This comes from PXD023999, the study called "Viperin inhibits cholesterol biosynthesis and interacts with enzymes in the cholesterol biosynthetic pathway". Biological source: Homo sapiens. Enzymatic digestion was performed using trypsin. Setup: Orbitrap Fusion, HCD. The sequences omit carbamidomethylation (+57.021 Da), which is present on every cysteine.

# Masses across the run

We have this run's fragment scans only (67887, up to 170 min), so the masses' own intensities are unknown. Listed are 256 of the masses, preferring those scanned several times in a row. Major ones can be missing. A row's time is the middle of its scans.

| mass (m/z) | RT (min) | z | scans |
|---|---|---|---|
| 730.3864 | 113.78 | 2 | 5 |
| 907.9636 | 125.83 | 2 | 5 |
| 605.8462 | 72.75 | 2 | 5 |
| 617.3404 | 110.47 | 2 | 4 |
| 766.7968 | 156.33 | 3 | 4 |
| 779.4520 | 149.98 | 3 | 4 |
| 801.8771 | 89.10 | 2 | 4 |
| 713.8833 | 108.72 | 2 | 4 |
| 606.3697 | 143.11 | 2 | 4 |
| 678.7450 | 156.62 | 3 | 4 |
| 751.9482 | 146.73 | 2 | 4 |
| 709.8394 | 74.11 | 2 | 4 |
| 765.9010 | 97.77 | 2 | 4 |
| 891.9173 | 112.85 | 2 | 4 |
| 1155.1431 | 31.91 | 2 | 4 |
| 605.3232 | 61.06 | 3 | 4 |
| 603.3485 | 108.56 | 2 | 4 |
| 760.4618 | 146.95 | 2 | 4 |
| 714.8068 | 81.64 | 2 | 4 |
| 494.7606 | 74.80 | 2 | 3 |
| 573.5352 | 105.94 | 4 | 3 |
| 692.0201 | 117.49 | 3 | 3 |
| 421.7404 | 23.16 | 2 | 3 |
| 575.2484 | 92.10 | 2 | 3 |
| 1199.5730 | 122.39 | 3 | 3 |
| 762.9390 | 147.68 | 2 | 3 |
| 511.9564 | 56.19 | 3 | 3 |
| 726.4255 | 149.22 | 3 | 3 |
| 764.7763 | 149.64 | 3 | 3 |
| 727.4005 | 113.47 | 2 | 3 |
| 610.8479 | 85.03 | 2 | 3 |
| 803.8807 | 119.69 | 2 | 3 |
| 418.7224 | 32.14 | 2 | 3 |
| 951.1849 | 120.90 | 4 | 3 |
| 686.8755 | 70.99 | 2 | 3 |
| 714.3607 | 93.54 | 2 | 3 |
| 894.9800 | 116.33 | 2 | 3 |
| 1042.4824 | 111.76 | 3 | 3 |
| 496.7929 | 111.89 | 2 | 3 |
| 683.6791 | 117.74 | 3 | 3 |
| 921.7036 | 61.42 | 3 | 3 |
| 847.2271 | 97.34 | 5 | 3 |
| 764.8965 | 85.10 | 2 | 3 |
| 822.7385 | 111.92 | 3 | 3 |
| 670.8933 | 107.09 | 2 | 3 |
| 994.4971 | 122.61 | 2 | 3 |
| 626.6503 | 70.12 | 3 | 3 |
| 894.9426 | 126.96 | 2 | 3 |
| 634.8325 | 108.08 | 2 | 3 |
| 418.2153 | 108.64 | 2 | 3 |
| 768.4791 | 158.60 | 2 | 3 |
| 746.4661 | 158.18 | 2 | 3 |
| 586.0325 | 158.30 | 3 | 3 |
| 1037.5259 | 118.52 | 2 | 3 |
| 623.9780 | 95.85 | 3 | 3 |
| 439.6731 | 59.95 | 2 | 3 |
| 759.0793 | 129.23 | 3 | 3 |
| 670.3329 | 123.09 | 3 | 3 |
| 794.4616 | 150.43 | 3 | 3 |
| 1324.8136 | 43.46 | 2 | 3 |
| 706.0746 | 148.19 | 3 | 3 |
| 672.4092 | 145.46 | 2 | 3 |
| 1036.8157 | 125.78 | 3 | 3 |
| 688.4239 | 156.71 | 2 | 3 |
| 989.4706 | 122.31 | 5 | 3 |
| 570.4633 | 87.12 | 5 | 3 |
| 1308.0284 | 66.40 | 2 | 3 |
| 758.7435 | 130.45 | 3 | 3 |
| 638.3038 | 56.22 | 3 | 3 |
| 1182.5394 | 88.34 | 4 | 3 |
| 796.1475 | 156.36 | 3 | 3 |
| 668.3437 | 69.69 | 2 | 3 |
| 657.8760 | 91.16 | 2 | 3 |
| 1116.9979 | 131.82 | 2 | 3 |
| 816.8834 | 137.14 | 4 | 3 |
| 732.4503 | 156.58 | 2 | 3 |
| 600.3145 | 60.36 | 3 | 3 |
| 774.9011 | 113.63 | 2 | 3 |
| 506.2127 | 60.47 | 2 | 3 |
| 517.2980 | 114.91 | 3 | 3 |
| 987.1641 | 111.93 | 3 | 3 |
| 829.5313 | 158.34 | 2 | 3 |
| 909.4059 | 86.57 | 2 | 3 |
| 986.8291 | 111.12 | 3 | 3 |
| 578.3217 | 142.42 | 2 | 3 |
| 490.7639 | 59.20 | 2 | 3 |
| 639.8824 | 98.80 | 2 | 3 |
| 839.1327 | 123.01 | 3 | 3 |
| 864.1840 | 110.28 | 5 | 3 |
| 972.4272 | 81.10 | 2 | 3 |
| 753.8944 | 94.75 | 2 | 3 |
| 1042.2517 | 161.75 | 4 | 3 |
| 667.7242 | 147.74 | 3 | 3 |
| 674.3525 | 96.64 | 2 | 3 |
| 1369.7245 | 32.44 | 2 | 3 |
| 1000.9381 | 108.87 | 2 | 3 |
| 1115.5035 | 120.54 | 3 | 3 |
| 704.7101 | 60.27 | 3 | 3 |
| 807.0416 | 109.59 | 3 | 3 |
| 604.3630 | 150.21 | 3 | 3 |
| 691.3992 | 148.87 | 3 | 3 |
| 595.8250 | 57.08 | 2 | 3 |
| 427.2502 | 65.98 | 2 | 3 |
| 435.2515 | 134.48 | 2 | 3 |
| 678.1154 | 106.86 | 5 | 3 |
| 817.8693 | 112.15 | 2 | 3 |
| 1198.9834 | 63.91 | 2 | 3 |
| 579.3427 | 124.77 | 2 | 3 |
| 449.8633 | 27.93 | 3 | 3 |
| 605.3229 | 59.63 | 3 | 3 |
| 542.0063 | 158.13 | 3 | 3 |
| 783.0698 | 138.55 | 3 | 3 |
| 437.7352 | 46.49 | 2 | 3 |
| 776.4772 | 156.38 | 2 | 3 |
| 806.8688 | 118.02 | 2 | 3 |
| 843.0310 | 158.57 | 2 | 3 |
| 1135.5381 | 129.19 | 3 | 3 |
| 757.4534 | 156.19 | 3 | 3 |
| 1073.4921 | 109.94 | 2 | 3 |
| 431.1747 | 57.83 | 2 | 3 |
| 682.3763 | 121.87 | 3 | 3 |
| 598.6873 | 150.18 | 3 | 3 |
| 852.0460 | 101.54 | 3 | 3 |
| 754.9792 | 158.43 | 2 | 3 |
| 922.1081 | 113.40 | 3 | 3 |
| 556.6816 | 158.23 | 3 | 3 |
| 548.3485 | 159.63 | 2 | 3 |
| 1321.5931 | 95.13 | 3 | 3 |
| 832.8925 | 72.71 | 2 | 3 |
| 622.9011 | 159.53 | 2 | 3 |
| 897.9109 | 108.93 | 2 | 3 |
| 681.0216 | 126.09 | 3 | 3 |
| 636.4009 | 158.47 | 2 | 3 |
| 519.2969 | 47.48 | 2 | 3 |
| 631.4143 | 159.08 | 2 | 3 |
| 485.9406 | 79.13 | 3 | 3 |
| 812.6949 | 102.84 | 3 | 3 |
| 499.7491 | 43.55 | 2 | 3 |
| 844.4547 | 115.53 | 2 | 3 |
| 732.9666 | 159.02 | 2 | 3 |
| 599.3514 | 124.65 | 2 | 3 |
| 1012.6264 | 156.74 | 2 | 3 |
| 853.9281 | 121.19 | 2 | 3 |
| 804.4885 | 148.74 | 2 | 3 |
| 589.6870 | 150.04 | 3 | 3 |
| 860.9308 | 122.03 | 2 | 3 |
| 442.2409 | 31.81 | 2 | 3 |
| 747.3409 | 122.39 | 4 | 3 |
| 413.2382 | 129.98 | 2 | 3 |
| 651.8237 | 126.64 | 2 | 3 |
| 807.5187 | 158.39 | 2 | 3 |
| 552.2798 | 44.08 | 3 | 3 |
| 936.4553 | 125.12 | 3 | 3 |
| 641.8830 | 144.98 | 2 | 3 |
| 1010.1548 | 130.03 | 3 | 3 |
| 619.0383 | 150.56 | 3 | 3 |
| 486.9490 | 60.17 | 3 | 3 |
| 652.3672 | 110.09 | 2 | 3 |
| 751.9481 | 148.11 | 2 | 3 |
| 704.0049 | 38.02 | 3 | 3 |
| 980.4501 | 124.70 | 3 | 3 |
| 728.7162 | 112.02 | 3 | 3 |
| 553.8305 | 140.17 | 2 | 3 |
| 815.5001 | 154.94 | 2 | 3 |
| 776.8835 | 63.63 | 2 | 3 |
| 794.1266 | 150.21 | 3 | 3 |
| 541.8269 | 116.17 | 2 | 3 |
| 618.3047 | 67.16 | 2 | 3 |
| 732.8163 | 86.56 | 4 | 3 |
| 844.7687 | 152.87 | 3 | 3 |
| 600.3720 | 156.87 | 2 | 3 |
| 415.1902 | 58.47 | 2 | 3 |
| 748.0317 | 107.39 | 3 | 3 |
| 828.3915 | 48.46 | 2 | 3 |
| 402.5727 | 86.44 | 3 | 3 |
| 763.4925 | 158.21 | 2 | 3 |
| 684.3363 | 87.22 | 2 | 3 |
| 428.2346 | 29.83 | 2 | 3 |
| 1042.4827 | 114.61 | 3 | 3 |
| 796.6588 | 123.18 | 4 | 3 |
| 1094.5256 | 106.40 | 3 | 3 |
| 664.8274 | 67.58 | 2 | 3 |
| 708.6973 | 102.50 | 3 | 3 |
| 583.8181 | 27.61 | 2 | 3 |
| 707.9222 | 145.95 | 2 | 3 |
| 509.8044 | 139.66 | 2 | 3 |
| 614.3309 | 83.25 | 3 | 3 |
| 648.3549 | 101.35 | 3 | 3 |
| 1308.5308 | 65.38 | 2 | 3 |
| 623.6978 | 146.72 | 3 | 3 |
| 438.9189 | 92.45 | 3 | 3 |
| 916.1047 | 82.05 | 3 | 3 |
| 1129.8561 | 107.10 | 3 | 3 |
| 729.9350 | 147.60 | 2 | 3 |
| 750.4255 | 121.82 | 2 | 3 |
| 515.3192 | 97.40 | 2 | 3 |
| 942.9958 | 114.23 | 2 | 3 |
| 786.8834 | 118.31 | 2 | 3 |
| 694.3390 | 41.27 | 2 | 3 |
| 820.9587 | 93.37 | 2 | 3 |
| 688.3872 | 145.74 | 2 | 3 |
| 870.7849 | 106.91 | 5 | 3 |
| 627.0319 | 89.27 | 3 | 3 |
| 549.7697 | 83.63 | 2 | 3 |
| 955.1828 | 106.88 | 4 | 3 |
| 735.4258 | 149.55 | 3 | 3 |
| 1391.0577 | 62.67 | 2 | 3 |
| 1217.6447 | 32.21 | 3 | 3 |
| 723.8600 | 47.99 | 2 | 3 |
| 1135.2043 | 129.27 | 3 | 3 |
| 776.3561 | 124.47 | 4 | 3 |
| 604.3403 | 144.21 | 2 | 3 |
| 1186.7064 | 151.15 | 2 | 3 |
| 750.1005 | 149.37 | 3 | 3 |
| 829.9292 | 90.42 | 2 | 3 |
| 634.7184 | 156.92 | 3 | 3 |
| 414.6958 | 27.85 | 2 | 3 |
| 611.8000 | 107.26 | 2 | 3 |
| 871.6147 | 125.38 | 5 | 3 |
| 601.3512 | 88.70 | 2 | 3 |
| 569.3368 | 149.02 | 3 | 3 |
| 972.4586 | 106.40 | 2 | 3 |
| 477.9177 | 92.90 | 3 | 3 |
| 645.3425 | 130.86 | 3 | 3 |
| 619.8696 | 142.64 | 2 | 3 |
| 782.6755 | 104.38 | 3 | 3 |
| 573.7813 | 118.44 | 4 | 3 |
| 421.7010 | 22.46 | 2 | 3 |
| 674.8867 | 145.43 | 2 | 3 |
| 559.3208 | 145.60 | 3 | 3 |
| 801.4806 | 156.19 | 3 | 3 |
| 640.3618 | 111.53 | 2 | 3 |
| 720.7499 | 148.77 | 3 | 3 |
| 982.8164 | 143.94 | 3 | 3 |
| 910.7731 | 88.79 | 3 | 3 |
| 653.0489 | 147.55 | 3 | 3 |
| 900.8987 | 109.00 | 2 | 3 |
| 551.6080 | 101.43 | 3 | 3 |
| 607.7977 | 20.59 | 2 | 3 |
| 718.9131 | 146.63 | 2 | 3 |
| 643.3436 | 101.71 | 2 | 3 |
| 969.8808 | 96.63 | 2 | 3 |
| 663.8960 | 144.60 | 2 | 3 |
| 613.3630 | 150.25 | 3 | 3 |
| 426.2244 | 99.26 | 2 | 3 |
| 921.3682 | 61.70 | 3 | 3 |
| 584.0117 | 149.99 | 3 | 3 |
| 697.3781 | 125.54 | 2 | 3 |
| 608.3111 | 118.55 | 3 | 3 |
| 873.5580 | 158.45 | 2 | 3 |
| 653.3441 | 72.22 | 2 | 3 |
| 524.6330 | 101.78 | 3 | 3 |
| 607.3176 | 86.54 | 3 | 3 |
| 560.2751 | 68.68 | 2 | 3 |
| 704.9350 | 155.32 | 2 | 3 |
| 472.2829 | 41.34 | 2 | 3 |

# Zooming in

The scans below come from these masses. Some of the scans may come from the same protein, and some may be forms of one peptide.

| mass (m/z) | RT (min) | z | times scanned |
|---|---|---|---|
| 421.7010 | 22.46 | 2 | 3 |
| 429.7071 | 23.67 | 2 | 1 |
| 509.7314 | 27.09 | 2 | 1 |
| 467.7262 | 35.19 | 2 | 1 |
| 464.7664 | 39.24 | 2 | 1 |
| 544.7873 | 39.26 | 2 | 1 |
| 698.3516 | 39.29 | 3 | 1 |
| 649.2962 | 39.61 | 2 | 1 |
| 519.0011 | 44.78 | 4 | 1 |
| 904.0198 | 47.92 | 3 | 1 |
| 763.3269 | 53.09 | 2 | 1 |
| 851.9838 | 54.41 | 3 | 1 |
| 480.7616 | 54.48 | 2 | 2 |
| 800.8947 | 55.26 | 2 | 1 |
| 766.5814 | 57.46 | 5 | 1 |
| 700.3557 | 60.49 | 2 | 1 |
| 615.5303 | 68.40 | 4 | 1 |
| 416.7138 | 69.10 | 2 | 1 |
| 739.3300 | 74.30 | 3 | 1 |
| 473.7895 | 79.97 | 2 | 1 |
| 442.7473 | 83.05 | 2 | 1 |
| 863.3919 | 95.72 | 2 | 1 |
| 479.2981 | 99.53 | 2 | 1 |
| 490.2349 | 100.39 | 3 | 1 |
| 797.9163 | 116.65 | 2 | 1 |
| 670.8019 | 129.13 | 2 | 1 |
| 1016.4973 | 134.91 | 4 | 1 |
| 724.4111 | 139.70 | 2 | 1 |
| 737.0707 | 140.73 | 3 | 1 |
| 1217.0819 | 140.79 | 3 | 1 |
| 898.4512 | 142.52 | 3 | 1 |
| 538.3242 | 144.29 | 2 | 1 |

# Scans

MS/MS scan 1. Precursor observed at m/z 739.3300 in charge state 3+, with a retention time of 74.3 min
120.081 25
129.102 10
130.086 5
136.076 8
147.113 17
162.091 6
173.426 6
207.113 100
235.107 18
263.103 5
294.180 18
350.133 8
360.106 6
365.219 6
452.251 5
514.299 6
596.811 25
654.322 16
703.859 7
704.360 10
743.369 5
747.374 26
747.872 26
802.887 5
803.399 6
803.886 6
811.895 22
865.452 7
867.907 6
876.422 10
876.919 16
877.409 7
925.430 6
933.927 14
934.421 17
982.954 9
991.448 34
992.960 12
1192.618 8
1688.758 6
What each peak is: 147.11 (y1 +K) | 294.18 (y2 +F) | 365.22 (y3 +A) | 452.25 (y4 +S) | 865.45 (y9) | 1192.62 (y12 +GNR) | 596.81 (y12²⁺) | 654.32 (y13²⁺ +D) | 703.86 (y14²⁺ +V) | 747.37 (y15²⁺ +S) | 811.90 (y16²⁺ +E) | 876.42 (y17²⁺ +E) | 933.93 (y18²⁺ +D) | 991.45 (y19²⁺ +D) | 235.11 (b2 +SF) | 350.13 (b3 +D) | 129.10 (y1-H2O) | 130.09 (y1-NH3) | 802.89 (y16-H2O²⁺) | 867.91 (y17-NH3²⁺) | 925.43 (y18-NH3²⁺) | 207.11 (a2) | 263.10 (internal FD) | 360.11 (internal DDE) | 120.08 (imm(F)) | 704.36 (y14²⁺ M+1) | 747.87 (y15²⁺ M+1) | 876.92 (y17²⁺ M+1) | 934.42 (y18²⁺ M+1)
Putative peptide: SFDDEESVDGNRPSSAASAFK
P(correct): 0.99
Competing matches: -
Source protein: CLIP-associating protein 2 (CLASP2, O75122)

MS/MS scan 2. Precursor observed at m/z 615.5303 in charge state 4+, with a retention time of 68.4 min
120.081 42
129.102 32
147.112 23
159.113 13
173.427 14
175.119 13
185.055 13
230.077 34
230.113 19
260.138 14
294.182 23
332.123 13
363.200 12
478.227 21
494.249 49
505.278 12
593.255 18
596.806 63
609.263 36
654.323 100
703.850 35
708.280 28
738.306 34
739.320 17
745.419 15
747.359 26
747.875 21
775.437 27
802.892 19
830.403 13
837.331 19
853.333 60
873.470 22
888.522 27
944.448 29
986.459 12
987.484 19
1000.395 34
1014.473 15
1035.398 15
Against scan 1, this peptide measures about 243.12 Da heavier. Shared peaks include that scan's y1, y2, y12²⁺, y13²⁺, y14²⁺ and y15²⁺. Shifted by that mass: scan 1's b2 to 478.23 (b4 here), b3 to 593.26 (b5 here).
What each peak is: 147.11 (y1 +K) | 294.18 (y2 +F) | 596.81 (y12²⁺) | 654.32 (y13²⁺ +D) | 703.85 (y14²⁺ +V) | 747.36 (y15²⁺ +S) | 739.32 (y21³⁺) | 478.23 (b4) | 593.26 (b5 +D) | 708.28 (b6 +D) | 837.33 (b7 +E) | 129.10 (y1-H2O) | 505.28 (y5-H2O) | 802.89 (y16-H2O²⁺) | 1035.40 (b9-H2O) | 230.11 (internal SAA) | 120.08 (imm(F))
Putative peptide: DKSFDDEESVDGNRPSSAASAFK
P(correct): 0.99
Competing matches: -
Source protein: CLIP-associating protein 2 (CLASP2, O75122)
Probable co-eluting peptide: DNFDEMDTSR, 2+, precursor 615.24. Ions: 175.12 (y1) | 230.08 (b2) | 363.20 (y3) | 609.26 (y5) | 738.31 (y6) | 853.33 (y7) | 1000.40 (y8)

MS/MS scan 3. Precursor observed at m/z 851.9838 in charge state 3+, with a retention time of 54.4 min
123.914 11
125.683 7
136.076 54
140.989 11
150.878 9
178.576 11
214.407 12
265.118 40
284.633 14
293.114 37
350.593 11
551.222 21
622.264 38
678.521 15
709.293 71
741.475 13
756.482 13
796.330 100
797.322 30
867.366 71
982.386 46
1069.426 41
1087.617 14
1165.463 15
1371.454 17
What each peak is: 551.22 (y4) | 622.26 (y5 +A) | 709.29 (y6 +S) | 796.33 (y7 +S) | 867.37 (y8 +A) | 982.39 (y9 +D) | 1069.43 (y10 +S) | 293.11 (b2 +YE) | 1165.46 (y11-H2O) | 265.12 (a2) | 136.08 (imm(Y))
Putative peptide: YESYGMHSDDDANSDASSACSER
P(correct): 0.90
Competing matches: -
Source protein: CLIP-associating protein 2 (CLASP2, O75122)

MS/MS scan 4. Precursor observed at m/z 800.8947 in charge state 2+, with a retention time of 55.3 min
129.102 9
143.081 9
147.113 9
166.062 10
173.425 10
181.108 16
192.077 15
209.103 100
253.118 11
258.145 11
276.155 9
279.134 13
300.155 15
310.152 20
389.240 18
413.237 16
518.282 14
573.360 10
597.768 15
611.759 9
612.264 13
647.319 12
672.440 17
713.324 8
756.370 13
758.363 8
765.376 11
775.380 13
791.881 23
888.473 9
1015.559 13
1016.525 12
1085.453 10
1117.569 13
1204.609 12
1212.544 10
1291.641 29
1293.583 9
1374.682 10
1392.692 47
What each peak is: 147.11 (y1 +K) | 276.16 (y2 +E) | 389.24 (y3 +L) | 518.28 (y4 +E) | 647.32 (y5 +E) | 775.38 (y6 +Q) | 888.47 (y7 +L) | 1016.53 (y8 +Q) | 1117.57 (y9 +T) | 1204.61 (y10 +S) | 1291.64 (y11 +S) | 1392.69 (y12 +T) | 765.38 (y13²⁺ +H) | 209.10 (b2 +AH) | 310.15 (b3 +T) | 713.32 (b7) | 1212.54 (b11) | 129.10 (y1-H2O) | 258.15 (y2-H2O) | 758.36 (y6-NH3) | 1374.68 (y12-H2O) | 756.37 (y13-H2O²⁺) | 597.77 (b11-H2O²⁺) | 181.11 (a2) | 791.88 (parent-H2O²⁺)
Putative peptide: AHTSSTQLQEELEK
P(correct): 0.99
Competing matches: -
Source protein: SEC23-interacting protein (SEC23IP, Q9Y6Y8)

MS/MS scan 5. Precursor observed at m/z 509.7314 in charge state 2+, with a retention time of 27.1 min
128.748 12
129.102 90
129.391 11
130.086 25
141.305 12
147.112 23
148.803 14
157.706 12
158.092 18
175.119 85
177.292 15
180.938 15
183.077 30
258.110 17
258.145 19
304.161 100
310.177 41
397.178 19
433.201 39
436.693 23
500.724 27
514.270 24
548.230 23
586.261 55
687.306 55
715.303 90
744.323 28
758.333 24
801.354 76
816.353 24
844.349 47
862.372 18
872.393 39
What each peak is: 175.12 (y1 +R) | 304.16 (y2 +E) | 433.20 (y3 +E) | 548.23 (y4 +D) | 258.11 (b3 +(+42.01)-SAG) | 586.26 (b6 +GRD) | 715.30 (b7 +E) | 844.35 (b8 +E) | 158.09 (y1-NH3) | 687.31 (y5-NH3) | 744.32 (y6-NH3) | 801.35 (y7-NH3) | 872.39 (y8-NH3) | 436.69 (y8-NH3²⁺) | 183.08 (b2-H2O) | 816.35 (a8) | 500.72 (parent-H2O²⁺)
Putative peptide: (+42.01)-SAGGRDEER
P(correct): 0.99
Competing matches: -
Source protein: Afadin (AFDN, P55196)

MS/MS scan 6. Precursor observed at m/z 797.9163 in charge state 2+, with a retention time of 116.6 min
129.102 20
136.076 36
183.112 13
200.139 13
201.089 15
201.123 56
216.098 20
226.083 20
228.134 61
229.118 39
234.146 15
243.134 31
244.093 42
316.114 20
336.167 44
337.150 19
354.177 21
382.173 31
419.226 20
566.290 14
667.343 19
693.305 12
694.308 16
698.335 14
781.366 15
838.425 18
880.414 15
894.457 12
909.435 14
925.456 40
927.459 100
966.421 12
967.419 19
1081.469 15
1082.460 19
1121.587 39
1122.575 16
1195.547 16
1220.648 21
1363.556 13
What each peak is: 228.13 (b2 +LN) | 838.43 (b7) | 925.46 (b8 +S) | 1121.59 (b10 +PV) | 1220.65 (b11 +V) | 243.13 (y2-H2O) | 200.14 (a2)
Putative peptide: LNLSCIHSPVVNEL
P(correct): 0.90
Competing matches: -
Source protein: Nucleolar protein 58 (NOP58, Q9Y2X3)

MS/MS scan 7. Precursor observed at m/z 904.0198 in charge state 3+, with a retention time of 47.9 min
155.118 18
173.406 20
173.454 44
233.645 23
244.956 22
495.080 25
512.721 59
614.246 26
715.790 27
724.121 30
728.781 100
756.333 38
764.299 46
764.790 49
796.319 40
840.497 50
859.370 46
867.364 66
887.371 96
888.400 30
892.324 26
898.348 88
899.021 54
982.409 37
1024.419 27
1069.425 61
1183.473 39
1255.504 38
Relative to scan 3, this peptide measures about 156.11 Da heavier. Shared peaks include scan 3's y7, y8 and y10.
What each peak is: 796.32 (y7) | 867.36 (y8 +A) | 1069.43 (y10 +SD) | 1183.47 (y11 +N) | 756.33 (b6) | 887.37 (b7 +M) | 1024.42 (b8 +H) | 512.72 (b8²⁺) | 728.78 (b12²⁺) | 764.30 (b13²⁺ +A) | 898.35 (parent-NH3³⁺)
Putative peptide: RYESYGMHSDDDANSDASSACSER
P(correct): 0.90
Competing matches: -
Source protein: CLIP-associating protein 2 (CLASP2, O75122)

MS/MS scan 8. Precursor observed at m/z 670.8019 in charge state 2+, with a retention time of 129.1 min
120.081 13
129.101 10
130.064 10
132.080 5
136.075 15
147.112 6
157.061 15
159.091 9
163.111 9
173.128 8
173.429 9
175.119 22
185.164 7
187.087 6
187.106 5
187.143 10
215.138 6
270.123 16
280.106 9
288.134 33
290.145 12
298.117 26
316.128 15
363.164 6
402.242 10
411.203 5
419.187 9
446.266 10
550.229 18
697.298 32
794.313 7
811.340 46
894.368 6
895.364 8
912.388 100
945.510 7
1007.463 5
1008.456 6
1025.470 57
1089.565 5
What each peak is: 175.12 (y1 +R) | 290.15 (y2 +D) | 419.19 (y3 +E) | 550.23 (y4 +M) | 697.30 (y5 +F) | 811.34 (y6 +N) | 912.39 (y7 +T) | 1025.47 (y8 +L) | 316.13 (b2 +EW) | 794.31 (y6-NH3) | 895.36 (y7-NH3) | 1007.46 (y8-H2O) | 298.12 (b2-H2O) | 411.20 (b3-H2O) | 288.13 (a2) | 187.14 (internal LT-CO) | 215.14 (internal LT) | 363.16 (internal TNF) | 120.08 (imm(F)) | 159.09 (imm(W))
Putative peptide: EWLTNFMEDR
P(correct): 0.99
Competing matches: -
Source protein: DNA topoisomerase 2-alpha (TOP2A, P11388) (or a close relative)

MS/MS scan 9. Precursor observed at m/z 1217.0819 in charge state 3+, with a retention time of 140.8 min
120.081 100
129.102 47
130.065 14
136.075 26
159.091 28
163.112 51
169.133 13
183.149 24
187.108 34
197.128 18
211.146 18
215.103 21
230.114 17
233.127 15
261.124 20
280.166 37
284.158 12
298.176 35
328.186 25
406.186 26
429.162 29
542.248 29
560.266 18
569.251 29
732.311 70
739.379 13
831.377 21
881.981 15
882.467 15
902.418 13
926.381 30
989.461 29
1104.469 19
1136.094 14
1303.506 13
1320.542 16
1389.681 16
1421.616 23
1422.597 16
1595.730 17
What each peak is: none
Putative peptide: unidentified

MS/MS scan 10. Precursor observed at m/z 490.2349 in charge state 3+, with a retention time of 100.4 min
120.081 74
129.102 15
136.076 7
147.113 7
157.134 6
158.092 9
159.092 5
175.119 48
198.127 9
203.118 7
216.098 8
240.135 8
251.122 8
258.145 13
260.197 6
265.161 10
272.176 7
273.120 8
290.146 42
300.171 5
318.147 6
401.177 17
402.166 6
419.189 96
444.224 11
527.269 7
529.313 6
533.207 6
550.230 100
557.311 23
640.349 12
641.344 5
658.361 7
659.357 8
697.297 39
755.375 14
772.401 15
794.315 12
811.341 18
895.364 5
Against scan 8, this peptide measures about 128.09 Da heavier. Recurring here: that scan's y1, y2, y3, y4, y5 and y6. Moved by the same mass: that scan's b2 to 444.22 (b3 here).
What each peak is: 175.12 (y1 +R) | 290.15 (y2 +D) | 419.19 (y3 +E) | 550.23 (y4 +M) | 697.30 (y5 +F) | 811.34 (y6 +N) | 258.15 (b2 +KE) | 444.22 (b3 +W) | 557.31 (b4 +L) | 658.36 (b5 +T) | 772.40 (b6 +N) | 158.09 (y1-NH3) | 273.12 (y2-NH3) | 401.18 (y3-H2O) | 402.17 (y3-NH3) | 533.21 (y4-NH3) | 794.32 (y6-NH3) | 895.36 (y7-NH3) | 240.14 (b2-H2O) | 640.35 (b5-H2O) | 755.38 (b6-NH3) | 529.31 (a4) | 216.10 (internal TN) | 272.18 (internal WL-CO) | 300.17 (internal WL) | 120.08 (imm(F)) | 159.09 (imm(W))
Putative peptide: KEWLTNFMEDR
P(correct): 0.99
Competing matches: -
Source protein: DNA topoisomerase 2-alpha (TOP2A, P11388) (or a close relative)

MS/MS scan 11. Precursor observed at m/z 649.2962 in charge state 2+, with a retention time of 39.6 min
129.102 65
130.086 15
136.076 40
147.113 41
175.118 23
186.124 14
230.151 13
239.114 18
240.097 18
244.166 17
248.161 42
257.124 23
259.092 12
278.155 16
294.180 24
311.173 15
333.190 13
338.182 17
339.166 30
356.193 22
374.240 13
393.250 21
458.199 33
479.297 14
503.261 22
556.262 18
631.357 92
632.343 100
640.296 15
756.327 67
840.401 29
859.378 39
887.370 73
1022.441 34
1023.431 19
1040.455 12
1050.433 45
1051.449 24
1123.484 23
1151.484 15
What each peak is: 147.11 (y1 +K) | 248.16 (y2 +T) | 840.40 (y7) | 556.26 (y9²⁺ +RD) | 458.20 (b4) | 756.33 (b7 +PSN) | 887.37 (b8 +M) | 1050.43 (b9 +Y) | 1151.48 (b10 +T) | 129.10 (y1-H2O) | 130.09 (y1-NH3) | 230.15 (y2-H2O) | 859.38 (a8) | 1022.44 (a9) | 1123.48 (a10) | 640.30 (parent-H2O²⁺) | 136.08 (imm(Y))
Putative peptide: ADRDPSNMYTK
P(correct): 0.99
Competing matches: -
Source protein: UDP-N-acetylglucosamine transferase subunit ALG14 (ALG14, Q96F25)

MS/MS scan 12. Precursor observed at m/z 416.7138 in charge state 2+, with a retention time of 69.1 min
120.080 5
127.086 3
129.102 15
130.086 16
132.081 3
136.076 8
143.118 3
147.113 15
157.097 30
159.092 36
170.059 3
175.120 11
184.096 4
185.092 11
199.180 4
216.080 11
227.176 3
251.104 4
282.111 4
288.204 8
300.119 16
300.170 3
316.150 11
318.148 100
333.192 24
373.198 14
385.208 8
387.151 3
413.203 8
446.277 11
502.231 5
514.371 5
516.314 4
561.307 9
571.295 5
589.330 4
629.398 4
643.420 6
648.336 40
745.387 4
What each peak is: 147.11 (y1 +K) | 333.19 (y2 +W) | 446.28 (y3 +L) | 561.31 (y4 +D) | 648.34 (y5 +S) | 745.39 (y6 +P) | 373.20 (y6²⁺) | 185.09 (b2 +SP) | 387.15 (b4 +SD) | 129.10 (y1-H2O) | 130.09 (y1-NH3) | 157.10 (a2) | 282.11 (internal PSD-H2O) | 300.12 (internal PSD) | 300.17 (internal LW) | 316.15 (internal SDL) | 413.20 (internal PSDL) | 502.23 (internal SDLW) | 159.09 (imm(W))
Putative peptide: SPSDLWK
P(correct): 0.99
Competing matches: -
Source protein: DNA topoisomerase 2-alpha (TOP2A, P11388) (or a close relative)

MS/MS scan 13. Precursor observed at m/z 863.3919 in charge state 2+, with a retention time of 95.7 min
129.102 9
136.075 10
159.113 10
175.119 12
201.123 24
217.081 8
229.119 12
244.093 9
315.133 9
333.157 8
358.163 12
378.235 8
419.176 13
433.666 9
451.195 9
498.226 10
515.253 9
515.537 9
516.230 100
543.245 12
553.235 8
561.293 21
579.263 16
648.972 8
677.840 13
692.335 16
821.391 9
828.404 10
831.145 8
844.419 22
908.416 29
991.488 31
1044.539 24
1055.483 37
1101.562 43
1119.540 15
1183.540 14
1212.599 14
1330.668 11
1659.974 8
What each peak is: 175.12 (y1 +R) | 451.20 (y3 +M(+15.99)E) | 579.26 (y4 +Q) | 692.34 (y5 +I) | 821.39 (y6 +E) | 908.42 (y7 +S) | 1055.48 (y8 +F) | 1183.54 (y9 +Q) | 229.12 (b2 +DL) | 358.16 (b3 +E) | 543.25 (b5 +NA) | 844.42 (y7-CH4SO) | 991.49 (y8-CH4SO) | 1119.54 (y9-CH4SO) | 201.12 (a2) | 315.13 (internal ENA)
Putative peptide: DLENAQFSEIQM(+15.99)ER
P(correct): 0.99
Competing matches: -
Source protein: Thiol S-methyltransferase TMT1B (TMT1B, Q6UX53)

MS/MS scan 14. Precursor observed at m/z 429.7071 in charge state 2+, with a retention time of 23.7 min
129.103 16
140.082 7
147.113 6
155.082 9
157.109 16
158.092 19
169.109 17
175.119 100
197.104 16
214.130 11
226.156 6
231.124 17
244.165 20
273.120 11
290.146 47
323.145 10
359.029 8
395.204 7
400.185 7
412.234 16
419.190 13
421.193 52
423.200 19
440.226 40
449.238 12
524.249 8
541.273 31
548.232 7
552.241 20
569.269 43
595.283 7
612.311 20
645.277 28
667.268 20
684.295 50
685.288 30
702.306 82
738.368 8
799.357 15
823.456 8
What each peak is: 175.12 (y1 +R) | 290.15 (y2 +D) | 419.19 (y3 +E) | 548.23 (y4 +E) | 323.15 (y5²⁺ +P) | 702.31 (y6 +G) | 214.13 (b2 +RG) | 440.23 (b4 +PE) | 569.27 (b5 +E) | 684.30 (b6 +D) | 157.11 (y1-H2O) | 158.09 (y1-NH3) | 273.12 (y2-NH3) | 197.10 (b2-NH3) | 423.20 (b4-NH3) | 552.24 (b5-NH3) | 667.27 (b6-NH3) | 412.23 (a4) | 541.27 (a5) | 421.19 (parent-NH3²⁺) | 155.08 (internal GP)
Putative peptide: RGPEEDR
P(correct): 0.99
Competing matches: -
Source protein: Eukaryotic translation initiation factor 3 subunit A (EIF3A, Q14152)

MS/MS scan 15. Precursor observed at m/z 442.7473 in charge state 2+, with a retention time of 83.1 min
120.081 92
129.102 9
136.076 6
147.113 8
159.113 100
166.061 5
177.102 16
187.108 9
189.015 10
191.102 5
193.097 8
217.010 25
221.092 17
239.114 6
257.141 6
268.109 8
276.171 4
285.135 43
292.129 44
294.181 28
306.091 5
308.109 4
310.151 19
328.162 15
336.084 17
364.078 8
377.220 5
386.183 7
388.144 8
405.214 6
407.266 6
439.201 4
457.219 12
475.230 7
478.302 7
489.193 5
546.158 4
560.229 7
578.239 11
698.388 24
What each peak is: 147.11 (y1 +K) | 294.18 (y2 +F) | 407.27 (y3 +I) | 478.30 (y4 +A) | 698.39 (y6 +GY) | 187.11 (b2 +SV) | 129.10 (y1-H2O) | 276.17 (y2-H2O) | 159.11 (a2) | 193.10 (internal GY-CO) | 221.09 (internal GY) | 292.13 (internal GYA) | 405.21 (internal GYAI) | 120.08 (imm(F)) | 136.08 (imm(Y))
Putative peptide: SVGYAIFK
P(correct): 0.99
Competing matches: -
Source protein: Nucleolar protein 58 (NOP58, Q9Y2X3)

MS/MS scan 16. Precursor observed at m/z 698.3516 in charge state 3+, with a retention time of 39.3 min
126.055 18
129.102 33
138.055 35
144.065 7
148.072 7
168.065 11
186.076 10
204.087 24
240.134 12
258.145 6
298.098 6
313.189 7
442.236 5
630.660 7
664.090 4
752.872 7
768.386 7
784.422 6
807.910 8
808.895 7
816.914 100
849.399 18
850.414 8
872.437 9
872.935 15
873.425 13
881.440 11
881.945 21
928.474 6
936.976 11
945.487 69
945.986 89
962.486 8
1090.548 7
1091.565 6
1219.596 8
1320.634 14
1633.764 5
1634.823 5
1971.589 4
What each peak is: 849.40 (y7) | 962.49 (y8 +L) | 1090.55 (y9 +Q) | 1219.60 (y10 +E) | 1320.63 (y11 +T) | 768.39 (y13²⁺ +SK) | 816.91 (y14²⁺ +P) | 881.44 (y15²⁺ +E) | 258.15 (b2 +KE) | 442.24 (b4 +PS) | 928.47 (b8) | 872.44 (b15²⁺) | 129.10 (y1-H2O) | 807.91 (y14-H2O²⁺) | 872.94 (y15-NH3²⁺) | 240.13 (b2-H2O) | 138.06 (HexNAc fragment oxonium) | 144.07 (HexNAc fragment oxonium) | 168.07 (HexNAc-2H2O oxonium) | 186.08 (HexNAc-H2O oxonium) | 204.09 (HexNAc oxonium) | 630.66 (Y0³⁺) | 945.49 (Y0²⁺) | 313.19 (internal PSK) | 881.95 (y15²⁺ M+1) | 945.99 (Y0²⁺ M+1)
Putative peptide: KEPSKTEQLSCMRPAK, carrying O-linked sugar of composition HexNAc1 (+203.079 Da) at an undetermined site
P(correct): 0.90
Competing matches: -
Source protein: Angiomotin (AMOT, Q4VCS5)

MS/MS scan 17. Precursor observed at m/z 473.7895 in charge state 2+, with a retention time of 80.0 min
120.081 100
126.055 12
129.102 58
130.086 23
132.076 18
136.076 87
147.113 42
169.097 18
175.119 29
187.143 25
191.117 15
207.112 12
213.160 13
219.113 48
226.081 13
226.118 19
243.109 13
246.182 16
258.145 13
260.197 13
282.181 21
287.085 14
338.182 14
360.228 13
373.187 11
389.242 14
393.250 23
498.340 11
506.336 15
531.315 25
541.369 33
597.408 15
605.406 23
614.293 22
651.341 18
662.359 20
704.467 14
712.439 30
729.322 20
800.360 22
What each peak is: 147.11 (y1 +K) | 246.18 (y2 +V) | 393.25 (y3 +F) | 506.34 (y4 +I) | 605.41 (y5 +V) | 704.47 (y6 +V) | 243.11 (b2 +NQ) | 129.10 (y1-H2O) | 130.09 (y1-NH3) | 226.08 (b2-NH3) | 360.23 (internal VIF) | 120.08 (imm(F))
Putative peptide: NQVVIFVK
P(correct): 0.99
Competing matches: -
Source protein: Spliceosome RNA helicase DDX39B (DDX39B, Q13838)

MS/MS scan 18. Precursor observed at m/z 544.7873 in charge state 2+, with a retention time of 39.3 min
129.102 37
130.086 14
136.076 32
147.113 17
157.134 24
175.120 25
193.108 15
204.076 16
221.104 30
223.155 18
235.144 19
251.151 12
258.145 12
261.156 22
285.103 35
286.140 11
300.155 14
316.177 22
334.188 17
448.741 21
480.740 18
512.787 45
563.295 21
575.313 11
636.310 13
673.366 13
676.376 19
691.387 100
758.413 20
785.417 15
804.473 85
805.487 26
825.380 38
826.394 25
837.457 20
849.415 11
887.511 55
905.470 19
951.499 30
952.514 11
What each peak is: 147.11 (y1 +K) | 691.39 (y6) | 804.47 (y7 +L) | 951.50 (y8 +M(+15.99)) | 285.10 (b2 +HM(+15.99)) | 129.10 (y1-H2O) | 130.09 (y1-NH3) | 673.37 (y6-H2O) | 887.51 (y8-CH4SO) | 221.10 (b2-CH4SO) | 334.19 (b3-CH4SO) | 512.79 (parent-CH4SO²⁺)
Putative peptide: HM(+15.99)LPSGFRK
P(correct): 0.80
Competing matches: anything else (prob. 0.20)
Source protein: Large ribosomal subunit protein eL32 (RPL32, P62910), if the peptide is right

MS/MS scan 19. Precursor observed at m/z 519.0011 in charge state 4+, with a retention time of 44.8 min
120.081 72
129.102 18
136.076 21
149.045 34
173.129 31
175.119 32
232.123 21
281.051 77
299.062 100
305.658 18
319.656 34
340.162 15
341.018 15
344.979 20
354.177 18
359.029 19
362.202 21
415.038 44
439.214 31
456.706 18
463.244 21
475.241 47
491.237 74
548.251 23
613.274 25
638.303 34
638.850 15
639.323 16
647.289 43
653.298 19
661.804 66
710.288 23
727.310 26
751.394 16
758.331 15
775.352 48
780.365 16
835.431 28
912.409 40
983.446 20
What each peak is: 175.12 (y1 +R) | 475.24 (y3 +HY) | 647.29 (y5 +GD) | 775.35 (y6 +Q) | 912.41 (y7 +H) | 456.71 (y7²⁺) | 983.45 (y8 +A) | 613.27 (y10²⁺ +NQ) | 661.80 (y11²⁺ +P) | 354.18 (b3 +PQQ) | 491.24 (b4 +H) | 638.30 (b5 +F) | 319.66 (b5²⁺) | 751.39 (b6 +L) | 653.30 (y11-NH3²⁺) | 463.24 (a4) | 340.16 (internal PNQ) | 120.08 (imm(F)) | 136.08 (imm(Y))
Putative peptide: PQQHFLPNQAHQGDHYR
P(correct): 0.99
Competing matches: -
Source protein: Angiomotin (AMOT, Q4VCS5)

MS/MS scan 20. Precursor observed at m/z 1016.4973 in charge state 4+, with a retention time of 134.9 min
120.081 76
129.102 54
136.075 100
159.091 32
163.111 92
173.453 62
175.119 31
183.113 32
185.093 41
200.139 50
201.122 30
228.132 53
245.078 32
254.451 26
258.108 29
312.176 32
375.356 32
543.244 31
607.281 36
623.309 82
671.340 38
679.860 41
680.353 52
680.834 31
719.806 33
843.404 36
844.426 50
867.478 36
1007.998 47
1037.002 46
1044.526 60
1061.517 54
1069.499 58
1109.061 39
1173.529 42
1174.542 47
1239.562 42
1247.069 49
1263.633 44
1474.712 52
What each peak is: 175.12 (y1 +R) | 312.18 (y2 +H) | 867.48 (y7) | 1474.71 (y13) | 1037.00 (y19²⁺) | 1173.53 (y22²⁺ +GTD) | 1247.07 (y23²⁺ +F) | 1044.53 (y29³⁺) | 228.13 (b2 +QV) | 623.31 (b11²⁺) | 679.86 (b12²⁺ +L) | 671.34 (b12-NH3²⁺) | 200.14 (a2) | 183.11 (internal LS-H2O) | 201.12 (internal LS) | 245.08 (internal DE) | 120.08 (imm(F)) | 136.08 (imm(Y))
Putative peptide: QVFAENKDEIALVLFGTDGTDN(+0.98)PLSGGDQYQNITVHR
P(correct): 0.60
Competing matches: QVFAENKDEIALVLFGTDGTDNPLSGGDQ(+0.98)YQNITVHR (prob. 0.05); anything else (prob. 0.35)
Source protein: X-ray repair cross-complementing protein 5 (XRCC5, P13010), if the peptide is right

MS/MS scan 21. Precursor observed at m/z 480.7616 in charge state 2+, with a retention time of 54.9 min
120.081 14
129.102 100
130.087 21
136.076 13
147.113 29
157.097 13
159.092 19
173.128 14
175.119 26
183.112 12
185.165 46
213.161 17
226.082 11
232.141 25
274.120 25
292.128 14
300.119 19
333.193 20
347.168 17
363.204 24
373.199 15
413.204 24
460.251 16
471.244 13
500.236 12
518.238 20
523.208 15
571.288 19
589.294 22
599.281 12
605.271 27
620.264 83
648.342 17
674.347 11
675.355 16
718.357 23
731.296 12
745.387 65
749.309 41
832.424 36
Against scan 12, this peptide measures about 128.10 Da heavier. Shared peaks include that scan's y1, y2, y5, y6 and y6²⁺.
What each peak is: 147.11 (y1 +K) | 333.19 (y2 +W) | 648.34 (y5 +SDL) | 745.39 (y6 +P) | 373.20 (y6²⁺) | 832.42 (y7 +S) | 129.10 (y1-H2O) | 130.09 (y1-NH3) | 300.12 (internal PSD) | 413.20 (internal PSDL) | 599.28 (internal PSDLW) | 159.09 (imm(W))
Putative peptide: KSPSDLWK
P(correct): 0.99
Competing matches: -
Source protein: DNA topoisomerase 2-alpha (TOP2A, P11388) (or a close relative)

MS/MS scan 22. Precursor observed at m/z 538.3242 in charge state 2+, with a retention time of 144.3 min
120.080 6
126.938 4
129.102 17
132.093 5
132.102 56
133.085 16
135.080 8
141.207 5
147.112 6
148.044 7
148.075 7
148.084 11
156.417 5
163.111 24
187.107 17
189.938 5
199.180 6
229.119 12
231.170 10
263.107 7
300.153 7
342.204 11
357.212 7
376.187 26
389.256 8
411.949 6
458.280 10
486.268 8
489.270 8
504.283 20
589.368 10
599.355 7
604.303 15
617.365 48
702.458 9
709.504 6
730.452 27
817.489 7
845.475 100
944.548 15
What each peak is: 132.10 (y1 +L) | 231.17 (y2 +V) | 389.26 (b3 +KLF) | 504.28 (b4 +D) | 617.37 (b5 +L) | 730.45 (b6 +L) | 845.48 (b7 +D) | 944.55 (b8 +V) | 486.27 (b4-H2O) | 599.36 (b5-H2O) | 357.21 (b6-NH3²⁺) | 589.37 (a5) | 702.46 (a6) | 229.12 (internal DL) | 342.20 (internal DLL) | 376.19 (internal LFD) | 489.27 (internal LFDL) | 120.08 (imm(F))
Putative peptide: KLFDLLDVL
P(correct): 0.99
Competing matches: -
Source protein: Spliceosome RNA helicase DDX39B (DDX39B, Q13838) (or a close relative)

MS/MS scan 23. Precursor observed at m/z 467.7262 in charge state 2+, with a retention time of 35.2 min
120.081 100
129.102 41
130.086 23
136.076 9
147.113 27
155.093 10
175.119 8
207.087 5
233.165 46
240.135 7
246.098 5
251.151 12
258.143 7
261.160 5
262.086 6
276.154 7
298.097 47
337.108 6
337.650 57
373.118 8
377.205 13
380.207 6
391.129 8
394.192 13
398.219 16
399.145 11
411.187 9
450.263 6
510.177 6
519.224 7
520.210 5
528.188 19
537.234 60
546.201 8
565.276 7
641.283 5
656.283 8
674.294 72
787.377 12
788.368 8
What each peak is: 147.11 (y1 +K) | 276.15 (y2 +E) | 377.21 (y3 +T) | 537.23 (y4 +C) | 674.29 (y5 +H) | 337.65 (y5²⁺) | 787.38 (y6 +L) | 394.19 (y6²⁺) | 261.16 (b2 +FL) | 398.22 (b3 +H) | 129.10 (y1-H2O) | 130.09 (y1-NH3) | 258.14 (y2-H2O) | 519.22 (y4-H2O) | 520.21 (y4-NH3) | 656.28 (y5-H2O) | 380.21 (b3-H2O) | 641.28 (b5-H2O) | 233.17 (a2) | 251.15 (internal LH) | 262.09 (internal CT) | 298.10 (internal HC) | 373.12 (internal CTE-H2O) | 391.13 (internal CTE) | 399.15 (internal HCT) | 528.19 (internal HCTE) | 120.08 (imm(F))
Putative peptide: FLHCTEK
P(correct): 0.99
Competing matches: -
Source protein: U5 small nuclear ribonucleoprotein 200 kDa helicase (SNRNP200, O75643)

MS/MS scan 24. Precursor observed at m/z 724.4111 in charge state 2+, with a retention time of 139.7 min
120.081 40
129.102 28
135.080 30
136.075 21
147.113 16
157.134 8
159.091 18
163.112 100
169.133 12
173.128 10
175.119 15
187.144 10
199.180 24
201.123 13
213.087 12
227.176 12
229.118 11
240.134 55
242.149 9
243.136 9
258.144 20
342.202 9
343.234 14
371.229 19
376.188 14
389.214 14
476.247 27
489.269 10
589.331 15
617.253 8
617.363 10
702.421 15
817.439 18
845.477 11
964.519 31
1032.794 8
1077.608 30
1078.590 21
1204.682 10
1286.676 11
What each peak is: 147.11 (y1 +K) | 389.21 (y3 +NQ) | 476.25 (y4 +S) | 589.33 (y5 +L) | 702.42 (y6 +I) | 817.44 (y7 +D) | 964.52 (y8 +F) | 1077.61 (y9 +L) | 258.14 (b3 +GSL) | 371.23 (b4 +I) | 129.10 (y1-H2O) | 240.13 (b3-H2O) | 343.23 (a4) | 342.20 (internal DIL) | 376.19 (internal LFD) | 489.27 (internal ILFD) | 120.08 (imm(F))
Putative peptide: GSLILFDILSNQK
P(correct): 0.99
Competing matches: -
Source protein: SEC23-interacting protein (SEC23IP, Q9Y6Y8)

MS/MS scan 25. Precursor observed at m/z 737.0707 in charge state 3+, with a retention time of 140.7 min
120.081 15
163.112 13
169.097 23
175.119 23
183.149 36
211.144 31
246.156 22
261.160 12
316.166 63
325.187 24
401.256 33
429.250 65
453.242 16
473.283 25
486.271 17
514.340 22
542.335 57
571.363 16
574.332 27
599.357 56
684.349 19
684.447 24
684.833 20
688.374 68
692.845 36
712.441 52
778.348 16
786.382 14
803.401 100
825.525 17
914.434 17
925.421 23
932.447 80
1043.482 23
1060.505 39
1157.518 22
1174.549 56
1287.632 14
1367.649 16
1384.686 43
What each peak is: 1384.69 (y12) | 692.85 (y12²⁺) | 712.44 (b6) | 825.53 (b7 +L) | 1367.65 (y12-NH3)
Putative peptide: KLNIKDLLSQMHHYNAGVK
P(correct): 0.60
Competing matches: anything else (prob. 0.40)
Source protein: Testis-expressed protein 10 (TEX10, Q9NXF1), if the peptide is right

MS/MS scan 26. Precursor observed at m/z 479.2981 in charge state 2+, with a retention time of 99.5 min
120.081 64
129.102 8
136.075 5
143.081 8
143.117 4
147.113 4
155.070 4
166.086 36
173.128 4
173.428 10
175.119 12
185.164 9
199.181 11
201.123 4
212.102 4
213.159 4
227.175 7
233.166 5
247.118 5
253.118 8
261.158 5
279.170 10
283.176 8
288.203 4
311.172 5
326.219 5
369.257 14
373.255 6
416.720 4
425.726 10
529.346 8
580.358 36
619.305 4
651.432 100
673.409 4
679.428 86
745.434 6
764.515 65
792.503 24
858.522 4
What each peak is: 166.09 (y1 +F) | 279.17 (y2 +L) | 745.43 (y7) | 858.52 (y8 +L) | 213.16 (b2 +VL) | 369.26 (b3 +R) | 580.36 (b6 +PGG) | 679.43 (b7 +V) | 792.50 (b8 +L) | 261.16 (y2-H2O) | 185.16 (a2) | 651.43 (a7) | 764.52 (a8) | 212.10 (internal PGG) | 311.17 (internal PGGV) | 120.08 (imm(F))
Putative peptide: VLRPGGVLF
P(correct): 0.99
Competing matches: -
Source protein: Thiol S-methyltransferase TMT1B (TMT1B, Q6UX53)

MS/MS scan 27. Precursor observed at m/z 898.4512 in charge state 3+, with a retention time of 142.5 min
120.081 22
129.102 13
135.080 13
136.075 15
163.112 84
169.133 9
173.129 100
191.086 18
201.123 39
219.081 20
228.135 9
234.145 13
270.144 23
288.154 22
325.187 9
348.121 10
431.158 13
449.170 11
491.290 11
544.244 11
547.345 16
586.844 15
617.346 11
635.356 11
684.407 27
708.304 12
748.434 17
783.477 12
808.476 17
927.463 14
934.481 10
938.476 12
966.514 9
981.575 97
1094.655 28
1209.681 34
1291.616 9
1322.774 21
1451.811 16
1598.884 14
What each peak is: 234.15 (y2 +SK) | 547.35 (y5 +SII) | 684.41 (y6 +H) | 783.48 (y7 +V) | 981.58 (y9 +PT) | 491.29 (y9²⁺) | 1094.66 (y10 +L) | 1209.68 (y11 +D) | 1322.77 (y12 +L) | 1451.81 (y13 +E) | 1598.88 (y14 +F) | 201.12 (b2 +SI) | 288.15 (b3 +S) | 129.10 (y1-H2O) | 270.14 (b3-H2O) | 173.13 (a2) | 191.09 (internal SM-CO) | 219.08 (internal SM) | 348.12 (internal SME) | 449.17 (internal SMET) | 635.36 (internal PTVHSI) | 120.08 (imm(F))
Putative peptide: SISMETLSDMFELDLPTVHSIISK
P(correct): 0.99
Competing matches: -
Source protein: Eukaryotic translation initiation factor 3 subunit C (EIF3C, Q99613) (or a close relative)

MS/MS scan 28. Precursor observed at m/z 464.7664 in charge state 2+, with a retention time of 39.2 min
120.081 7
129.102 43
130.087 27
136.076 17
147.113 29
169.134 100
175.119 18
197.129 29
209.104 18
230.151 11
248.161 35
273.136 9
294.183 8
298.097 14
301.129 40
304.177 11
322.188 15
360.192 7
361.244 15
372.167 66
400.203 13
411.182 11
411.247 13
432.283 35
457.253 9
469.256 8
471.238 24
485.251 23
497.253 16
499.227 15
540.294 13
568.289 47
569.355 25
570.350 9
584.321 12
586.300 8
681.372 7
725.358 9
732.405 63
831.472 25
What each peak is: 147.11 (y1 +K) | 248.16 (y2 +T) | 361.24 (y3 +I) | 432.28 (y4 +A) | 732.41 (y6 +YH) | 831.47 (y7 +V) | 197.13 (b2 +PV) | 360.19 (b3 +Y) | 497.25 (b4 +H) | 568.29 (b5 +A) | 681.37 (b6 +I) | 129.10 (y1-H2O) | 130.09 (y1-NH3) | 230.15 (y2-H2O) | 169.13 (a2) | 469.26 (a4) | 540.29 (a5) | 209.10 (internal HA) | 273.14 (internal YH-CO) | 301.13 (internal YH) | 322.19 (internal HAI) | 372.17 (internal YHA) | 471.24 (internal VYHA) | 485.25 (internal YHAI) | 136.08 (imm(Y))
Putative peptide: PVYHAITK
P(correct): 0.99
Competing matches: -
Source protein: U5 small nuclear ribonucleoprotein 200 kDa helicase (SNRNP200, O75643)

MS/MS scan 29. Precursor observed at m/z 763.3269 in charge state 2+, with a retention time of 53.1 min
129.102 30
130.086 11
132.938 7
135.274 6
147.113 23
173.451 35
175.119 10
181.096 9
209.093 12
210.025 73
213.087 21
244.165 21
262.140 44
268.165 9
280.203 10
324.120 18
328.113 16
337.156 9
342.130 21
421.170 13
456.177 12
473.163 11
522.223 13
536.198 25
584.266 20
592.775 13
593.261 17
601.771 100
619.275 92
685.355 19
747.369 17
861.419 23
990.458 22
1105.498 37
What each peak is: 147.11 (y1 +K) | 262.14 (y2 +D) | 522.22 (y4 +ME) | 619.28 (y5 +P) | 747.37 (y6 +K) | 861.42 (y7 +N) | 990.46 (y8 +E) | 1105.50 (y9 +D) | 601.77 (y10²⁺ +P) | 209.09 (b2 +(-17.03)-QP) | 324.12 (b3 +D) | 421.17 (b4 +P) | 536.20 (b5 +D) | 129.10 (y1-H2O) | 130.09 (y1-NH3) | 592.78 (y10-H2O²⁺) | 593.26 (y10-NH3²⁺) | 181.10 (a2) | 213.09 (internal PD) | 328.11 (internal DPD) | 342.13 (internal PDE) | 584.27 (internal PDENK)
Putative peptide: (-17.03)-QPDPDENKPMEDK
P(correct): 0.99
Competing matches: -
Source protein: Calpastatin (CAST, P20810)

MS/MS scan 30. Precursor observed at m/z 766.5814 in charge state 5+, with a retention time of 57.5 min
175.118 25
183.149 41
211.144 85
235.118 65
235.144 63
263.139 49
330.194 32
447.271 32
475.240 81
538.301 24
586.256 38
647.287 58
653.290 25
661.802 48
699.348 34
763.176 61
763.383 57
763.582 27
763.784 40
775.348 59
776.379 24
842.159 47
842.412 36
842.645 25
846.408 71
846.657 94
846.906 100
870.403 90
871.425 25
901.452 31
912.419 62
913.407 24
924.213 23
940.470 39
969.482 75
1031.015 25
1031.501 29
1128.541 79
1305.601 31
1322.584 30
Compared with scan 19, the neutral mass is about 1755.90 Da heavier. Shared peaks include that scan's y1, y3, y5, y6 and y11²⁺.
What each peak is: 175.12 (y1 +R) | 475.24 (y3 +HY) | 647.29 (y5 +GD) | 775.35 (y6 +Q) | 1322.58 (y11) | 661.80 (y11²⁺) | 235.12 (b2 +HP) | 447.27 (b4 +LV) | 653.29 (y11-NH3²⁺) | 330.19 (b3-H2O) | 940.47 (b9-H2O) | 763.18 (parent-NH3⁵⁺) | 763.38 (parent-NH3⁵⁺ M+1) | 763.58 (parent-NH3⁵⁺ M+2) | 763.78 (parent-NH3⁵⁺ M+3)
Putative peptide: HPLVPNQGDHSAHLPRPQQHFLPNQAHQGDHYR
P(correct): 0.90
Competing matches: -
Source protein: Angiomotin (AMOT, Q4VCS5)

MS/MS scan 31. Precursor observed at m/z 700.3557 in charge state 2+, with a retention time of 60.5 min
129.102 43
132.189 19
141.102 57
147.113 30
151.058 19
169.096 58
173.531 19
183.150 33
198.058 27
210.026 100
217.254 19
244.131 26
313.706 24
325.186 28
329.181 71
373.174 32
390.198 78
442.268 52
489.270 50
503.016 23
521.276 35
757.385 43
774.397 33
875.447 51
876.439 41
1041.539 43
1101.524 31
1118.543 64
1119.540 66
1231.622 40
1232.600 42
What each peak is: 147.11 (y1 +K) | 390.20 (y3 +NE) | 489.27 (y4 +V) | 774.40 (y7 +GEV) | 875.45 (y8 +T) | 1118.54 (y10 +NE) | 1231.62 (y11 +L) | 169.10 (b2 +AP) | 129.10 (y1-H2O) | 373.17 (y3-NH3) | 757.39 (y7-NH3) | 1101.52 (y10-NH3) | 141.10 (a2) | 325.19 (internal PLN) | 1119.54 (y10 M+1)
Putative peptide: APLNETGEVVNEK
P(correct): 0.99
Competing matches: -
Source protein: Serine/threonine-protein kinase ATR (ATR, Q13535)

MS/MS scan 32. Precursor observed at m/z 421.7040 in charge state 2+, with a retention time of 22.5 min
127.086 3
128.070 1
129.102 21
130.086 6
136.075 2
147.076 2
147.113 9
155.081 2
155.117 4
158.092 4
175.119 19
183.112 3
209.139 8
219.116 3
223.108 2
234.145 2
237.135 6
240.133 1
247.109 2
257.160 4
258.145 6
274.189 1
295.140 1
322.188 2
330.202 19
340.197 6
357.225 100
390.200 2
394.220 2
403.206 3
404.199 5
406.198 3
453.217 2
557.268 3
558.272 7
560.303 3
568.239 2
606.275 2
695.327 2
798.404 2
What each peak is: 147.11 (y1 +K) | 390.20 (y3 +DQ) | 606.28 (y5 +TD) | 237.14 (b2 +HV) | 568.24 (b5 +TDD) | 129.10 (y1-H2O) | 130.09 (y1-NH3) | 257.16 (y2-H2O) | 258.15 (y2-NH3) | 209.14 (a2)
Putative peptide: HVTDDQK
P(correct): 0.95
Competing matches: -
Source protein: Adenylyl cyclase-associated protein 2 (CAP2, P40123)

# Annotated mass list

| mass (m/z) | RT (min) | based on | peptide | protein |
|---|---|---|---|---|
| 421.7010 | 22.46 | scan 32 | HVTDDQK | CAP2 |
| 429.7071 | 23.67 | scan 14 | RGPEEDR | EIF3A |
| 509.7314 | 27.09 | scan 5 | (+42.01)-SAGGRDEER | AFDN |
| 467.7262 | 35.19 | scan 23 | FLHCTEK | SNRNP200 |
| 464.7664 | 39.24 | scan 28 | PVYHAITK | SNRNP200 |
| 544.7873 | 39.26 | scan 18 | HM(+15.99)LPSGFRK (uncertain) | RPL32, if the peptide is right |
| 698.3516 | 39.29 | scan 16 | KEPSKTEQLSCMRPAK, carrying O-linked sugar of composition HexNAc1 (+203.079 Da) at an undetermined site | AMOT |
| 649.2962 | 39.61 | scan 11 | ADRDPSNMYTK | ALG14 |
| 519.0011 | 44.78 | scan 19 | PQQHFLPNQAHQGDHYR | AMOT |
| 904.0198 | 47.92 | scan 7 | RYESYGMHSDDDANSDASSACSER | CLASP2 |
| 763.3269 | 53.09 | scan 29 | (-17.03)-QPDPDENKPMEDK | CAST |
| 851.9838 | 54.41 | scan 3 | YESYGMHSDDDANSDASSACSER | CLASP2 |
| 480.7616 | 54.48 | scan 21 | KSPSDLWK | TOP2A (or a close relative) |
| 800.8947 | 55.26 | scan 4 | AHTSSTQLQEELEK | SEC23IP |
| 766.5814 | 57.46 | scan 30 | HPLVPNQGDHSAHLPRPQQHFLPNQAHQGDHYR | AMOT |
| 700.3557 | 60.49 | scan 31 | APLNETGEVVNEK | ATR |
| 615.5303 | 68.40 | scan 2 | DKSFDDEESVDGNRPSSAASAFK | CLASP2 |
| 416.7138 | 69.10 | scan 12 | SPSDLWK | TOP2A (or a close relative) |
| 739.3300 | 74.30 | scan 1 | SFDDEESVDGNRPSSAASAFK | CLASP2 |
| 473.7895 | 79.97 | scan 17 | NQVVIFVK | DDX39B |
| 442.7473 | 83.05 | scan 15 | SVGYAIFK | NOP58 |
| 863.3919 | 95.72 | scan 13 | DLENAQFSEIQM(+15.99)ER | TMT1B |
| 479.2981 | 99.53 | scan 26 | VLRPGGVLF | TMT1B |
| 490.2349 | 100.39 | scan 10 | KEWLTNFMEDR | TOP2A (or a close relative) |
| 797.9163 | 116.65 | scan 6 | LNLSCIHSPVVNEL | NOP58 |
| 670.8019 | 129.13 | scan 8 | EWLTNFMEDR | TOP2A (or a close relative) |
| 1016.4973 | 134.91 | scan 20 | QVFAENKDEIALVLFGTDGTDN(+0.98)PLSGGDQYQNITVHR (uncertain) | XRCC5, if the peptide is right |
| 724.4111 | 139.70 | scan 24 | GSLILFDILSNQK | SEC23IP |
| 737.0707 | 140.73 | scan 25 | KLNIKDLLSQMHHYNAGVK (uncertain) | TEX10, if the peptide is right |
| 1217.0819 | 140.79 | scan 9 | not assigned | - |
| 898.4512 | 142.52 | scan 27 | SISMETLSDMFELDLPTVHSIISK | EIF3C (or a close relative) |
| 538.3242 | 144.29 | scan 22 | KLFDLLDVL | DDX39B (or a close relative) |

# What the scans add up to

- Scans 1, 2, 3 and 7: 4 peptides of CLIP-associating protein 2 (CLASP2, O75122). These scans cover residues 6-28 and 613-636 of its 1294 residues.
- Scans 4 and 24: 2 peptides of SEC23-interacting protein (SEC23IP, Q9Y6Y8). These scans cover residues 585-597 and 891-904 of its 1000 residues.
- Scans 6 and 15: 2 peptides of Nucleolar protein 58 (NOP58, Q9Y2X3). These scans cover residues 8-15 and 102-115 of its 529 residues.
- Scans 8, 10, 12 and 21: 4 peptides of DNA topoisomerase 2-alpha (TOP2A, P11388). These scans cover residues 662-672 and 1161-1168 of its 1531 residues. Each could also come from a close relative.
- Scans 13 and 26: 2 peptides of Thiol S-methyltransferase TMT1B (TMT1B, Q6UX53). These scans cover residues 163-171 and 211-224 of its 244 residues.
- Scans 16, 19 and 30: 3 peptides of Angiomotin (AMOT, Q4VCS5). These scans cover residues 336-368 and 771-786 of its 1084 residues.
- Scans 17 and 22: 2 peptides of Spliceosome RNA helicase DDX39B (DDX39B, Q13838). These scans cover residues 277-285 and 288-295 of its 428 residues. 1 of the peptides could also come from a close relative.
- Scans 23 and 28: 2 peptides of U5 small nuclear ribonucleoprotein 200 kDa helicase (SNRNP200, O75643). These scans cover residues 1545-1552 and 1589-1595 of its 2136 residues.